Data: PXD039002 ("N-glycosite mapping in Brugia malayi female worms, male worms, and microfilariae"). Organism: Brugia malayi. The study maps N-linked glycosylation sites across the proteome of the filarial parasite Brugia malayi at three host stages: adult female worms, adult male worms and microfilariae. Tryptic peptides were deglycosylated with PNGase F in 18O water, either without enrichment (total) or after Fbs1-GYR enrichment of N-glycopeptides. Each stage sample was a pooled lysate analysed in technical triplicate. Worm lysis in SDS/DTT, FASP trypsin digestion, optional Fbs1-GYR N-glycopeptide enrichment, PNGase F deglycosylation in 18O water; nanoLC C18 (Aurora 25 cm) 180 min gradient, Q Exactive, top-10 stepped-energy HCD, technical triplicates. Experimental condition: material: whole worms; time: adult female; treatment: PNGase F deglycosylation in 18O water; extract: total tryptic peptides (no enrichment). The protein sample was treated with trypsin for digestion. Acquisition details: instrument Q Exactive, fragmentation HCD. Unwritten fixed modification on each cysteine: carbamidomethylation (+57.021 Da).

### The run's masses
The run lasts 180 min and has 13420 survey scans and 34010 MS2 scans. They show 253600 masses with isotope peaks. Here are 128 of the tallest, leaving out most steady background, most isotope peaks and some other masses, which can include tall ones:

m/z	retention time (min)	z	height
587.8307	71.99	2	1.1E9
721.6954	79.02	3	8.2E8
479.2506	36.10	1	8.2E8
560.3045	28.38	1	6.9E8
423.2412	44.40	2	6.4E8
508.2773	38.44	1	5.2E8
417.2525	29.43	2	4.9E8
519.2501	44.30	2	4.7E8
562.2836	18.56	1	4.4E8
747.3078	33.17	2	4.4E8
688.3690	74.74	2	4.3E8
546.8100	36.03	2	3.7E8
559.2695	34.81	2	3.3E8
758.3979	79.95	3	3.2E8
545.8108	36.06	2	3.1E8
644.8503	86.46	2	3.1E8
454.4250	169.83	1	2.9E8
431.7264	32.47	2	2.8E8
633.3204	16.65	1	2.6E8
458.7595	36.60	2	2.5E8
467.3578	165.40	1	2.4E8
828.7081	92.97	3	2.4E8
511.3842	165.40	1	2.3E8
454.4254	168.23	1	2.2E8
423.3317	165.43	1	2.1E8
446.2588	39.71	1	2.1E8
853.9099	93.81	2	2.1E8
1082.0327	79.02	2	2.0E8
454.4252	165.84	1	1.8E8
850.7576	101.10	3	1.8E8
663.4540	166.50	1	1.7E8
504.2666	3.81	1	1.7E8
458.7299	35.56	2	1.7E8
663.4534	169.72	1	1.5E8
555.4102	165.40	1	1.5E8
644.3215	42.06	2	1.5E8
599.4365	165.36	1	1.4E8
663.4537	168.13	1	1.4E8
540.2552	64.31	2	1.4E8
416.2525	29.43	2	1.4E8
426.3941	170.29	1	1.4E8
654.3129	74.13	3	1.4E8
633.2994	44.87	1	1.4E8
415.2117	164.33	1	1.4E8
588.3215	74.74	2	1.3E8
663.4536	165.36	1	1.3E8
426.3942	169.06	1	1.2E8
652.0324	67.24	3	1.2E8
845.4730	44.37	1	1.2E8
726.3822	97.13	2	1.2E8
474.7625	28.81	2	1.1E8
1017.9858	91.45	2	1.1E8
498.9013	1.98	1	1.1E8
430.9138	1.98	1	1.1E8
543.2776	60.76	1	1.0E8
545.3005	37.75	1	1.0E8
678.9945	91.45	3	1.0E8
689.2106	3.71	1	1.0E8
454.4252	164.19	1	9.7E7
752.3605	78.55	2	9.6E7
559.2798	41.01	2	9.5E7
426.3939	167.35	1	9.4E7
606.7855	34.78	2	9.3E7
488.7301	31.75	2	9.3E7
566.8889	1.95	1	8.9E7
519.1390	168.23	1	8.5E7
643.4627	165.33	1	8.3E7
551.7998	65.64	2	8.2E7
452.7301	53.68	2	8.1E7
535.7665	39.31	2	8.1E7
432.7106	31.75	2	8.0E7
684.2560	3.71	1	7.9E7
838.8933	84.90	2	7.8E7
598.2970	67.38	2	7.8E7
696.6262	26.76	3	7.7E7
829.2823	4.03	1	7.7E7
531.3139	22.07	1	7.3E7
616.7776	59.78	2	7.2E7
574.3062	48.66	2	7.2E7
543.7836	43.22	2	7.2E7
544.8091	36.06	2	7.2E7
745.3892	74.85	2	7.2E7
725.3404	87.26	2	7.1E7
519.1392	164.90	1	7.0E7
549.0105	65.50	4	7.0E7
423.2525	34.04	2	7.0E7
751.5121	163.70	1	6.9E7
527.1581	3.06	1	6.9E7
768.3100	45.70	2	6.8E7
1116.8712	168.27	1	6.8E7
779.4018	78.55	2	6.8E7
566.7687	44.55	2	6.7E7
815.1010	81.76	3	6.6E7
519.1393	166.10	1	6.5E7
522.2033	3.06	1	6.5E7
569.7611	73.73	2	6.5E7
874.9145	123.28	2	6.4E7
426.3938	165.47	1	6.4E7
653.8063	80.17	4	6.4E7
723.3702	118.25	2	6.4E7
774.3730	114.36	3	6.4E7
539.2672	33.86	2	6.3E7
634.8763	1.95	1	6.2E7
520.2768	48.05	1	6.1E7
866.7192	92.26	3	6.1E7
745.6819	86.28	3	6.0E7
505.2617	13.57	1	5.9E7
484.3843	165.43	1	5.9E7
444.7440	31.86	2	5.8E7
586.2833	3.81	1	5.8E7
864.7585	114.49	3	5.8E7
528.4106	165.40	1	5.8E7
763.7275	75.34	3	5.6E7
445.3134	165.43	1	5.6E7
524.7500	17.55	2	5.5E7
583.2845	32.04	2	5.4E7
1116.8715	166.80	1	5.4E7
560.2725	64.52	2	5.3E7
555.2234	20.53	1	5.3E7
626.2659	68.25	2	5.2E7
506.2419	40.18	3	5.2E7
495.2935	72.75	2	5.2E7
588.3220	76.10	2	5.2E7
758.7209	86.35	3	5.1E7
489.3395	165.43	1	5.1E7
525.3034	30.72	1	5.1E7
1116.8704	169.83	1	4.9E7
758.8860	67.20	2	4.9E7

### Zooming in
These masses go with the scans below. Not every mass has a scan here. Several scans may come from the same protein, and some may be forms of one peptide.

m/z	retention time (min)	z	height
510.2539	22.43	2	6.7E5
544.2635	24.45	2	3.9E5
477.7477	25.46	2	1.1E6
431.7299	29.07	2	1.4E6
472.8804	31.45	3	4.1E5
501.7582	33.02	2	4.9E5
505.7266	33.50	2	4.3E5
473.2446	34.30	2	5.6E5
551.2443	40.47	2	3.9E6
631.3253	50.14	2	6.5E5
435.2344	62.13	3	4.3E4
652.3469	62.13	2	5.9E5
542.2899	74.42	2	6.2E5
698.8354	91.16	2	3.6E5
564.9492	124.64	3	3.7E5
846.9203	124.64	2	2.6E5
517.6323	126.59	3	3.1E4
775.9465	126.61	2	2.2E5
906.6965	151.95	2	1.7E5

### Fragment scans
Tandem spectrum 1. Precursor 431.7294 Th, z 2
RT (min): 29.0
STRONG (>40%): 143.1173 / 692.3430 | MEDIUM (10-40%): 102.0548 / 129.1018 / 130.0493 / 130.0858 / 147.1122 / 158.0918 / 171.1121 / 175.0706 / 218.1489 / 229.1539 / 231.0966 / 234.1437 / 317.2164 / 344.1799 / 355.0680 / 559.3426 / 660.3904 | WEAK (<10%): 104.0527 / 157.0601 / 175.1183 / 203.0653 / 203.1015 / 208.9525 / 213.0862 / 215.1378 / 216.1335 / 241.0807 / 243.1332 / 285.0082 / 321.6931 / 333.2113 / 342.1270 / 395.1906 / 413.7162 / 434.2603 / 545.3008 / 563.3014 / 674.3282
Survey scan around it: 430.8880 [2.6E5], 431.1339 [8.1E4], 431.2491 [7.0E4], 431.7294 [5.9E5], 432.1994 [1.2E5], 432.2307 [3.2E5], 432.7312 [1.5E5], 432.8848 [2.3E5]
Match: GLEETVSK (confidence 0.99)
Labelled peaks: 102.05 imm. E; 129.10 y1-H2O; 130.09 y1-NH3; 143.12 a2; 147.11 y1; 171.11 b2; 203.10 ET-CO internal; 213.09 ET-H2O internal; 215.14 LE-CO internal; 216.13 y2-H2O; 231.10 ET internal; 234.14 y2; 243.13 LE internal; 333.21 y3; 434.26 y4; 563.30 y5; 674.33 y6-H2O; 692.34 y6

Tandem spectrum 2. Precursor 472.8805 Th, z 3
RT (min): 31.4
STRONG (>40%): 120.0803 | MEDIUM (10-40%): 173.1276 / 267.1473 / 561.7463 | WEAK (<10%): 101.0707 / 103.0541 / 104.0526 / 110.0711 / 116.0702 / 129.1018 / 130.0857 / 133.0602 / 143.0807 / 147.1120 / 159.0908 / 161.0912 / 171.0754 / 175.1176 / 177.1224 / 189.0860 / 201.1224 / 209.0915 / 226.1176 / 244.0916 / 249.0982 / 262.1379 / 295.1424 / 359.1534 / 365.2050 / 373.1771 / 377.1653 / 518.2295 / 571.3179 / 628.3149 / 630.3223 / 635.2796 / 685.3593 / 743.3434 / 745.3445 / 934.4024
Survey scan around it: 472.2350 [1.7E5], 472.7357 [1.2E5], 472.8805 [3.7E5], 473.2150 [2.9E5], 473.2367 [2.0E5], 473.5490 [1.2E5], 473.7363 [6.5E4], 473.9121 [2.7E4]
Match: FFSTADQDKDDK (confidence 0.99)
Labelled peaks: 101.07 imm. Q; 120.08 imm. F; 129.10 y1-H2O; 130.09 y1-NH3; 147.11 y1; 189.09 y3 2+; 244.09 DQ internal; 262.14 y2; 267.15 a2; 295.14 b2; 359.15 y3-H2O; 377.17 y3; 518.23 y9 2+; 561.75 y10 2+; 635.28 y11 2+; 934.40 y8

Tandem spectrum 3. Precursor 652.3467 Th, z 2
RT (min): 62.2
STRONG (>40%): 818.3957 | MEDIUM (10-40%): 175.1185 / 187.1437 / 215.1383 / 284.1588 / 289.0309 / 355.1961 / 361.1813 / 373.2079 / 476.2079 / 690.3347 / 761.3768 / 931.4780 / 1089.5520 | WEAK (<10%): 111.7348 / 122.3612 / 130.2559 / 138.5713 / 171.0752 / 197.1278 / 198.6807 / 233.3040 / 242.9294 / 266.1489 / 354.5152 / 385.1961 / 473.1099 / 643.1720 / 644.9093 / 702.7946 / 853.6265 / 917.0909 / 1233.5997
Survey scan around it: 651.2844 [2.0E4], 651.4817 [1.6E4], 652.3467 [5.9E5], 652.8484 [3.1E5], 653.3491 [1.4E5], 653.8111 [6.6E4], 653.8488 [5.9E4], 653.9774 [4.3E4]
Match: LTSAIGAITDADR (confidence 0.99)
Labelled peaks: 175.12 y1; 187.14 a2; 197.13 b2-H2O; 215.14 b2; 284.16 b3-H2O; 355.20 b4-H2O; 361.18 y3; 373.21 b4; 476.21 y4; 690.33 y6; 761.38 y7; 818.40 y8; 931.48 y9; 1089.55 y11

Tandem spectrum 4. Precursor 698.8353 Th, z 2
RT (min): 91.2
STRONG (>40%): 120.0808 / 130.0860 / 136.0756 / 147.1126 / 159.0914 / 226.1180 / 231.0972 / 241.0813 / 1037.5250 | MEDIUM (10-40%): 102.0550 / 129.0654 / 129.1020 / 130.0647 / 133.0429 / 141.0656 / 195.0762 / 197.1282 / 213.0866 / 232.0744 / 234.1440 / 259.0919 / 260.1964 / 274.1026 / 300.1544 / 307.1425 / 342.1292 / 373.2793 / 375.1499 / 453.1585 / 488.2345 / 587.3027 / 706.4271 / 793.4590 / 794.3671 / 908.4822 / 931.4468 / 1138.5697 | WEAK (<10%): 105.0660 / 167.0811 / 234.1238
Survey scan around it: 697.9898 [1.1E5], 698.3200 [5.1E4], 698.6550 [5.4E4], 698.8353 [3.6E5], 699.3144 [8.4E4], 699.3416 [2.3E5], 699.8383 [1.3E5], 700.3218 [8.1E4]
Match: EETEDSFWLIK (confidence 0.99)
Labelled peaks: 102.06 a1; 120.08 imm. F; 129.10 y1-H2O; 130.09 y1-NH3; 147.11 y1; 159.09 imm. W; 231.10 a2; 241.08 b2-H2O; 259.09 b2; 260.20 y2; 342.13 b3-H2O; 373.28 y3; 706.43 y5; 793.46 y6; 908.48 y7; 1037.53 y8; 1138.57 y9

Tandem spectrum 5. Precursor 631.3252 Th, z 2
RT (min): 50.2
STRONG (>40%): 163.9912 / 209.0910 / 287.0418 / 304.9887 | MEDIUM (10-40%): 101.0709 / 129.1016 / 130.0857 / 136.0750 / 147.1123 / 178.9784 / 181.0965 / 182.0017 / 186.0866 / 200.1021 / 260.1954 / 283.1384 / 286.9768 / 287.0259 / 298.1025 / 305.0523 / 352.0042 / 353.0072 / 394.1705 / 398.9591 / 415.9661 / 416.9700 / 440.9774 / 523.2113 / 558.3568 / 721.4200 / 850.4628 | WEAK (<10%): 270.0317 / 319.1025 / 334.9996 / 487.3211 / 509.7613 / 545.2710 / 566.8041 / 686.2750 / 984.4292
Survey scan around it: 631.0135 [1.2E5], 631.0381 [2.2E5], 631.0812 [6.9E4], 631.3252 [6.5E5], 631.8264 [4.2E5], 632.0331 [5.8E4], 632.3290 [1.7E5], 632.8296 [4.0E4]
Match: EPGQEYAQVIK (confidence 0.99)
Labelled peaks: 101.07 imm. Q; 129.10 y1-H2O; 130.09 y1-NH3; 136.08 imm. Y; 147.11 y1; 209.09 b2-H2O; 260.20 y2; 283.14 PGQ internal; 394.17 b4-H2O; 487.32 y4; 509.76 y9-NH3 2+; 523.21 b5-H2O; 558.36 y5; 566.80 y10 2+; 686.28 b6-H2O; 721.42 y6; 850.46 y7; 984.43 b9-H2O

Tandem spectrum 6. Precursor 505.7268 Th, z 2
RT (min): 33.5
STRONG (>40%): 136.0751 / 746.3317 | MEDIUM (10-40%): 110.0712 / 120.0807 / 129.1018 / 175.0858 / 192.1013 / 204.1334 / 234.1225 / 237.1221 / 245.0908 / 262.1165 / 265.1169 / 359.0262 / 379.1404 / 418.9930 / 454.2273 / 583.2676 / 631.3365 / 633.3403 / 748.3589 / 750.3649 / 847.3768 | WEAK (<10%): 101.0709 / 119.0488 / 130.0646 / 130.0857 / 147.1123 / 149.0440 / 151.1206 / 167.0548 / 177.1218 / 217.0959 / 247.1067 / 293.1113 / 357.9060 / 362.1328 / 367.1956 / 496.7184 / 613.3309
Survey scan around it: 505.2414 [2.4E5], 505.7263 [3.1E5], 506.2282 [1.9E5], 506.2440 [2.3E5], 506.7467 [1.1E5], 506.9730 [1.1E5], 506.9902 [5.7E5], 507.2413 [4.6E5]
Match: YTYESYGK (confidence 0.99)
Labelled peaks: 129.10 y1-H2O; 130.09 y1-NH3; 136.08 imm. Y; 147.11 y1; 204.13 y2; 237.12 a2; 247.11 b2-H2O; 265.12 b2; 293.11 YE internal; 367.20 y3; 454.23 y4; 496.72 parent-H2O 2+; 583.27 y5; 746.33 y6; 847.38 y7

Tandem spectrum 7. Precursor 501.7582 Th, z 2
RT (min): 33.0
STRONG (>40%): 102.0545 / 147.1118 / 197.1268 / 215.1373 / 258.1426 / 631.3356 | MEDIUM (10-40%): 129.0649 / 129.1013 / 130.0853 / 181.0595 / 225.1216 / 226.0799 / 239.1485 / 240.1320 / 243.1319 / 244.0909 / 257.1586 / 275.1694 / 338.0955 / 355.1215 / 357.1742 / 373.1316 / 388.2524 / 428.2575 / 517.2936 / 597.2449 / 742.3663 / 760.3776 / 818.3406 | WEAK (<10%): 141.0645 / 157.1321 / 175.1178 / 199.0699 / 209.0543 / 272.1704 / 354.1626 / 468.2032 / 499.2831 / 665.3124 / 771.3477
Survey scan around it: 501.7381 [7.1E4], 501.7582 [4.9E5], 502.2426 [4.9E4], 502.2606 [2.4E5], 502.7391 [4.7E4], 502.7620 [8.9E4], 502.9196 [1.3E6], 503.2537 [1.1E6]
Match: ELENEIQK (confidence 0.98)
Labelled peaks: 102.05 a1; 129.10 y1-H2O; 130.09 y1-NH3; 147.11 y1; 215.14 a2; 225.12 b2-H2O; 226.08 EN-H2O internal; 243.13 b2; 244.09 EN internal; 257.16 y2-H2O; 258.14 y2-NH3; 275.17 y2; 354.16 b3-H2O; 355.12 ENE-H2O internal; 357.17 LEN internal; 373.13 ENE internal; 388.25 y3; 468.20 b4-H2O; 499.28 y4-H2O; 517.29 y4; 597.24 b5-H2O; 631.34 y5; 742.37 y6-H2O; 760.38 y6

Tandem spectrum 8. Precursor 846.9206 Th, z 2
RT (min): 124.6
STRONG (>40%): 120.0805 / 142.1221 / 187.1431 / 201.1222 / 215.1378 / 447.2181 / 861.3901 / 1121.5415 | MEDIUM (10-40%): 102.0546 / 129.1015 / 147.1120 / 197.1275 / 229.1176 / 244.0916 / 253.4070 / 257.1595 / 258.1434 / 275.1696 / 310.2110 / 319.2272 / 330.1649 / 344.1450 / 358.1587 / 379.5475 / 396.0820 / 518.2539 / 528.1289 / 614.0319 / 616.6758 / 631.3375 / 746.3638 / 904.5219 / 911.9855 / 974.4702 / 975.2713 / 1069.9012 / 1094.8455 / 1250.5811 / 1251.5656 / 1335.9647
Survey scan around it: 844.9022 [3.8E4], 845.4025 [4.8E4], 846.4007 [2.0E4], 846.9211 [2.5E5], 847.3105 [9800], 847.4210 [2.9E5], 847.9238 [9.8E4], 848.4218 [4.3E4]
Match: ITLDEFLDDLAGDQK (confidence 0.99)
Labelled peaks: 102.05 imm. E; 120.08 imm. F; 129.10 y1-H2O; 147.11 y1; 187.14 a2; 197.13 b2-H2O; 201.12 LD-CO internal; 215.14 b2; 229.12 LD internal; 244.09 DQ internal; 257.16 y2-H2O; 258.14 y2-NH3; 275.17 y2; 310.21 b3-H2O; 330.16 TLD internal; 344.15 LDD internal; 358.16 LDE internal; 447.22 y4; 518.25 y5; 631.34 y6; 746.36 y7; 861.39 y8; 974.47 y9; 1121.54 y10; 1250.58 y11

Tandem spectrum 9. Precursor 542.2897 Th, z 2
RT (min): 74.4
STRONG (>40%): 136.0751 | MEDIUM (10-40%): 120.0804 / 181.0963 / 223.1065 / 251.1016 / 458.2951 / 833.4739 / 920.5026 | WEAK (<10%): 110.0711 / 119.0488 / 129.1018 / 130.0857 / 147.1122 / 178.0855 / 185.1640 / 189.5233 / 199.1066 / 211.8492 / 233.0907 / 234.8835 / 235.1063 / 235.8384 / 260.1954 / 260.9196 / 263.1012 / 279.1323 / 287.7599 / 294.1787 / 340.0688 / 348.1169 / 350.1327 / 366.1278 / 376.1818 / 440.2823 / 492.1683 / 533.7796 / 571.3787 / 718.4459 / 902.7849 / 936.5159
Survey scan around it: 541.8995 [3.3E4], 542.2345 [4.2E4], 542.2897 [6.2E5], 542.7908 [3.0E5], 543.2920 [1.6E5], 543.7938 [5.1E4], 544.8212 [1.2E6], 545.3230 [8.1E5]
Match: no reliable match

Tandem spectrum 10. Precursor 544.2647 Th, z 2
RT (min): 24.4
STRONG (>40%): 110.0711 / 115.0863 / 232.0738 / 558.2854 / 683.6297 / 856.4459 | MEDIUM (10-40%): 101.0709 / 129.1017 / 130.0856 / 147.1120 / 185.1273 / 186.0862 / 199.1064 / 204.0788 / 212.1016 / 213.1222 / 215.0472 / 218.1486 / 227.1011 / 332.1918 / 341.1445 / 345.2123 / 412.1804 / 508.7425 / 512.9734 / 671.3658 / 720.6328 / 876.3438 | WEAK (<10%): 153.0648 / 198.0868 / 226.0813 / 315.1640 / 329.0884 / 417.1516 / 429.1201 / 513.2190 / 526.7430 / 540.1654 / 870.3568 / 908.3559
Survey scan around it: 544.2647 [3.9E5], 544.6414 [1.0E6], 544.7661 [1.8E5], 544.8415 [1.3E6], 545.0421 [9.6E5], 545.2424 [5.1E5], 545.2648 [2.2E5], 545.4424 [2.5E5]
Match: ACGQLPENAK (confidence 0.99)
Labelled peaks: 101.07 imm. Q; 129.10 y1-H2O; 130.09 y1-NH3; 147.11 y1; 186.09 GQ internal; 199.11 PE-CO internal; 204.08 a2; 218.15 y2; 227.10 PE internal; 232.07 b2; 315.16 y3-NH3; 332.19 y3; 341.14 PEN internal; 412.18 PENA internal; 417.15 b4; 508.74 y9 2+; 558.29 y5; 671.37 y6; 856.45 y8

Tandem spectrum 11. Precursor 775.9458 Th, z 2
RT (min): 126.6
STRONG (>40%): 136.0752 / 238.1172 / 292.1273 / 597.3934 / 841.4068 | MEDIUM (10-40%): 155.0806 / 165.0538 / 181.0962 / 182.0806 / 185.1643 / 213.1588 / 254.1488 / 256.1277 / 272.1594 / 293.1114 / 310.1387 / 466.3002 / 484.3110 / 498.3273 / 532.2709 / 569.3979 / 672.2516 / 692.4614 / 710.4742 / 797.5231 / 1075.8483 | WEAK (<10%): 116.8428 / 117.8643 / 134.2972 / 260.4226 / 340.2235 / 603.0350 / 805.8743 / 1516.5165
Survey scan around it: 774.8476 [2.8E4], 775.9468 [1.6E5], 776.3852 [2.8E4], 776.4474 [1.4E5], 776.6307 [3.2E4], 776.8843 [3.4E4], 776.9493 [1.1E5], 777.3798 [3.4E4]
Match: VLLTGLIPGTIYQY (confidence 0.90)
Labelled peaks: 136.08 imm. Y; 155.08 PG internal; 182.08 y1; 185.16 a2; 213.16 b2; 238.12 PGT-H2O internal; 254.15 LTG-H2O internal; 256.13 PGT internal; 272.16 LTG internal; 292.13 y2-H2O; 293.11 y2-NH3; 310.14 y2; 466.30 b5-H2O; 484.31 b5; 532.27 PGTIY internal; 569.40 a6; 597.39 b6; 692.46 b7-H2O; 710.47 b7; 841.41 y7

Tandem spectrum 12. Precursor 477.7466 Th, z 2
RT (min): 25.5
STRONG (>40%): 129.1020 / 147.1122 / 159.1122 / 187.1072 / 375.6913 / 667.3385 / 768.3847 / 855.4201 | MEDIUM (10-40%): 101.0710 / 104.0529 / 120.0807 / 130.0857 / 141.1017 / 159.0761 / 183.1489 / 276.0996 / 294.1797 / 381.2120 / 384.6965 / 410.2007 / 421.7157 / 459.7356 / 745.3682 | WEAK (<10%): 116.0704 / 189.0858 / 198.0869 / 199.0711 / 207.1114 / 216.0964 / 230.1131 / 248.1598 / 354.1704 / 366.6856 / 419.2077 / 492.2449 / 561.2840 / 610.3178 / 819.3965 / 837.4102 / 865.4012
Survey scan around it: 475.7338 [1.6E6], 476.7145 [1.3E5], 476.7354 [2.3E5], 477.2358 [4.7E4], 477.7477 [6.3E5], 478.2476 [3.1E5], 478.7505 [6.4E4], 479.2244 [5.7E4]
Match: VSTGTQSFK (confidence 0.99)
Labelled peaks: 101.07 imm. Q; 120.08 imm. F; 129.10 y1-H2O; 130.09 y1-NH3; 147.11 y1; 159.08 TG internal; 159.11 a2; 187.11 b2; 189.09 ST internal; 198.09 QS-H2O internal; 216.10 QS internal; 230.11 TQ internal; 294.18 y2; 375.69 y7-H2O 2+; 381.21 y3; 384.70 y7 2+; 419.21 y8-H2O 2+; 492.24 y4-NH3; 610.32 y5; 667.34 y6; 768.38 y7; 837.41 y8-H2O; 855.42 y8

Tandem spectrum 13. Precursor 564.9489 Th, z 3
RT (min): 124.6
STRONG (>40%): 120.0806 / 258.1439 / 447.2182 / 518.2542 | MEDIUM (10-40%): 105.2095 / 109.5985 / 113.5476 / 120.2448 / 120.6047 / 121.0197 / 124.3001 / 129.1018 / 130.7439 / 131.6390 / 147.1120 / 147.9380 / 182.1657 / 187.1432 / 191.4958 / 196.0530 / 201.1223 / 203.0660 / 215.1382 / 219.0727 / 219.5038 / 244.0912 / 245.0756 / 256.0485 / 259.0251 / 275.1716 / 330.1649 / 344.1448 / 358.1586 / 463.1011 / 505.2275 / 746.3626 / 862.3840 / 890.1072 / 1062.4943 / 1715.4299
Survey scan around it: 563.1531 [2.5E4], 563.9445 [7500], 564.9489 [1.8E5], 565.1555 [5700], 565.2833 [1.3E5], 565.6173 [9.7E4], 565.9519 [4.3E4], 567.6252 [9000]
The same neutral mass as scan 8, in a different charge state and at about the same time. The peaks in common include that scan's b2, y1, y2, y4, y5 and y7.
Match: ITLDEFLDDLAGDQK (confidence 0.99)
Labelled peaks: 120.08 imm. F; 129.10 y1-H2O; 147.11 y1; 187.14 a2; 215.14 b2; 244.09 DQ internal; 245.08 DE internal; 258.14 y2-NH3; 275.17 y2; 330.16 TLD internal; 344.14 LDD internal; 358.16 LDE internal; 447.22 y4; 505.23 LDEF internal; 518.25 y5; 746.36 y7; 1062.49 b9

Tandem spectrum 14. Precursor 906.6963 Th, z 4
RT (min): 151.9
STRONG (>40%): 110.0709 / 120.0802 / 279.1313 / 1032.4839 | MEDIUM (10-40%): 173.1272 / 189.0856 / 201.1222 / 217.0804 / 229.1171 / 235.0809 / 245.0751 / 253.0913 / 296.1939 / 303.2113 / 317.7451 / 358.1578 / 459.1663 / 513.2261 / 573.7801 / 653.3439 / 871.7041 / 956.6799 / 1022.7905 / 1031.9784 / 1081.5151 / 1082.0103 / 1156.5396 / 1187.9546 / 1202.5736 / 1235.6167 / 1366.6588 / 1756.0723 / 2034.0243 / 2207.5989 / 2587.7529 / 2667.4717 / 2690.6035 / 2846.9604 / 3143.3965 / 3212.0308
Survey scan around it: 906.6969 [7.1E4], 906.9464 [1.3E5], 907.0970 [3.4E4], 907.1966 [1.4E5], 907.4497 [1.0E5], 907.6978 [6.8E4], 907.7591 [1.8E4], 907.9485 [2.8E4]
Match: LSIDEIISESDLFVGSEATNHGENLVDLLHDEL (confidence 0.60)
Labelled peaks: 110.07 imm. H; 120.08 imm. F; 173.13 a2; 189.09 SE-CO internal; 201.12 b2; 217.08 SE internal; 229.12 ID internal; 245.08 DE internal; 253.09 HD internal; 296.19 b3-H2O; 358.16 y3-H2O; 513.23 y4; 653.34 b6-H2O; 1031.98 y19 2+; 1032.48 y19 2+ M+1; 1081.52 y20 2+; 1082.01 y20 2+ M+1; 1202.57 b11

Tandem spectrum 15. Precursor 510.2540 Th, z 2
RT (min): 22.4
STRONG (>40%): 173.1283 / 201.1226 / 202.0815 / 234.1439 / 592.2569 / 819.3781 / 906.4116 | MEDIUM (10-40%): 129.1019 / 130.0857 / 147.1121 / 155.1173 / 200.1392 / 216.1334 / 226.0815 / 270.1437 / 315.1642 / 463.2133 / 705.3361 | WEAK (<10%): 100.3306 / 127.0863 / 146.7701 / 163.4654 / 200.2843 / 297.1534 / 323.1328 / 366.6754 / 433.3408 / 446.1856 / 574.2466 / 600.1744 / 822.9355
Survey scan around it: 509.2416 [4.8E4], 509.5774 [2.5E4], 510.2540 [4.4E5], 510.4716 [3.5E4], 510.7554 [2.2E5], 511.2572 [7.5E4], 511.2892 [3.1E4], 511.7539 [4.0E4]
Match: ISNLENDSK (confidence 0.99)
Labelled peaks: 129.10 y1-H2O; 130.09 y1-NH3; 147.11 y1; 173.13 a2; 201.12 b2; 202.08 SN internal; 216.13 y2-H2O; 234.14 y2; 297.15 b3-H2O; 315.16 b3; 446.19 y4-NH3; 463.21 y4; 574.25 y5-H2O; 592.26 y5; 705.34 y6; 819.38 y7; 906.41 y8

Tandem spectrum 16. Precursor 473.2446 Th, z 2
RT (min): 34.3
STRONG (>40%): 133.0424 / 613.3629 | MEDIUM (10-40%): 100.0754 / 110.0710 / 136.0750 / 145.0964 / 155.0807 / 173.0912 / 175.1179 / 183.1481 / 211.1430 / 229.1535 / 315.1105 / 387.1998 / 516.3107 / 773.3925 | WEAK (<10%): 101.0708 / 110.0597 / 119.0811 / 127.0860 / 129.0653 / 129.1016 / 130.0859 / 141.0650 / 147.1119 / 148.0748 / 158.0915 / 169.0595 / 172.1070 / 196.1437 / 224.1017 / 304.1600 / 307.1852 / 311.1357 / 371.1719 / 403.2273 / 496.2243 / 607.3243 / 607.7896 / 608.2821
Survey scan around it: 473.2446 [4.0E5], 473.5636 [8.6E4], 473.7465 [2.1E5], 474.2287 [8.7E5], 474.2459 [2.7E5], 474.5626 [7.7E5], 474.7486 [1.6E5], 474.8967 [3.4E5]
Match: ATCPLVER (confidence 0.99)
Labelled peaks: 133.04 imm. C(cam); 145.10 a2; 155.08 b2-H2O; 158.09 y1-NH3; 173.09 b2; 175.12 y1; 183.15 PL-CO internal; 211.14 PL internal; 304.16 y2; 307.19 y5 2+; 315.11 b3-H2O; 371.17 CPL internal; 387.20 y6 2+; 403.23 y3; 516.31 y4; 613.36 y5; 773.39 y6

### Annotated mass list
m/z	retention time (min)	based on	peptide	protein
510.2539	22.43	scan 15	ISNLENDSK	Bma-sax-7
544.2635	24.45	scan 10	ACGQLPENAK	Bma-eif-1.A
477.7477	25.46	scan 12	VSTGTQSFK	Bma-atp-4
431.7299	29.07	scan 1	GLEETVSK	Bma-unc-116
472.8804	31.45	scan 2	FFSTADQDKDDK	Bma-calu-2
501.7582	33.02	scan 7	ELENEIQK	Bma-atp-4
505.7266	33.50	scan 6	YTYESYGK	Bma-sax-7
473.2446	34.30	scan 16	ATCPLVER	bma-rps-5
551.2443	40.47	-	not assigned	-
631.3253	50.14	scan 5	EPGQEYAQVIK	Bma-eif-1.A
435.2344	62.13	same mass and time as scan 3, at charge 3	LTSAIGAITDADR	Bma-unc-116
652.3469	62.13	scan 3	LTSAIGAITDADR	Bma-unc-116
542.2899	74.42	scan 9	not assigned	-
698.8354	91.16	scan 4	EETEDSFWLIK	Purple acid phosphatase (A0A0H5S844)
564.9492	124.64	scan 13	ITLDEFLDDLAGDQK	Bma-calu-2
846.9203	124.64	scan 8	ITLDEFLDDLAGDQK	Bma-calu-2
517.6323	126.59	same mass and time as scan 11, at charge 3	VLLTGLIPGTIYQY	Purple acid phosphatase (A0A0H5S844)
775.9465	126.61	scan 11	VLLTGLIPGTIYQY	Purple acid phosphatase (A0A0H5S844)
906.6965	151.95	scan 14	LSIDEIISESDLFVGSEATNHGENLVDLLHDEL (uncertain)	Bma-calu-2, if the peptide is right

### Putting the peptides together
- Scans 1 and 3: 2 peptides of Kinesin-like protein (Bma-unc-116, A0A0H5S9P3). These scans cover residues 430-442 and 788-795 of its 971 residues.
- Scans 2, 8 and 13: 2 peptides of Reticulocalbin-3 (Bma-calu-2, A0A0R3REF3). These scans cover residues 167-178 and 216-230 of its 321 residues. Scan 14 may belong here too.
- Scans 4 and 11: 2 peptides of Purple acid phosphatase (Bm3478, A0A0H5S844). These scans cover residues 108-121 and 430-440 of its 462 residues.
- Scans 5 and 10: 2 peptides of Eukaryotic translation initiation factor 4C (Bma-eif-1.A, A0A7I4KJV7). These scans cover residues 30-40 and 105-114 of its 205 residues.
- Scans 6 and 15: 2 peptides of BMA-SAX-7, isoform i (Bma-sax-7, A0A1I9G775). These scans cover residues 155-162 and 918-926 of its 1192 residues.
- Scans 7 and 12: 2 peptides of ATP synthase-coupling factor 6, mitochondrial (Bma-atp-4, A0A0J9XN77). These scans cover residues 41-49 and 138-145 of its 169 residues.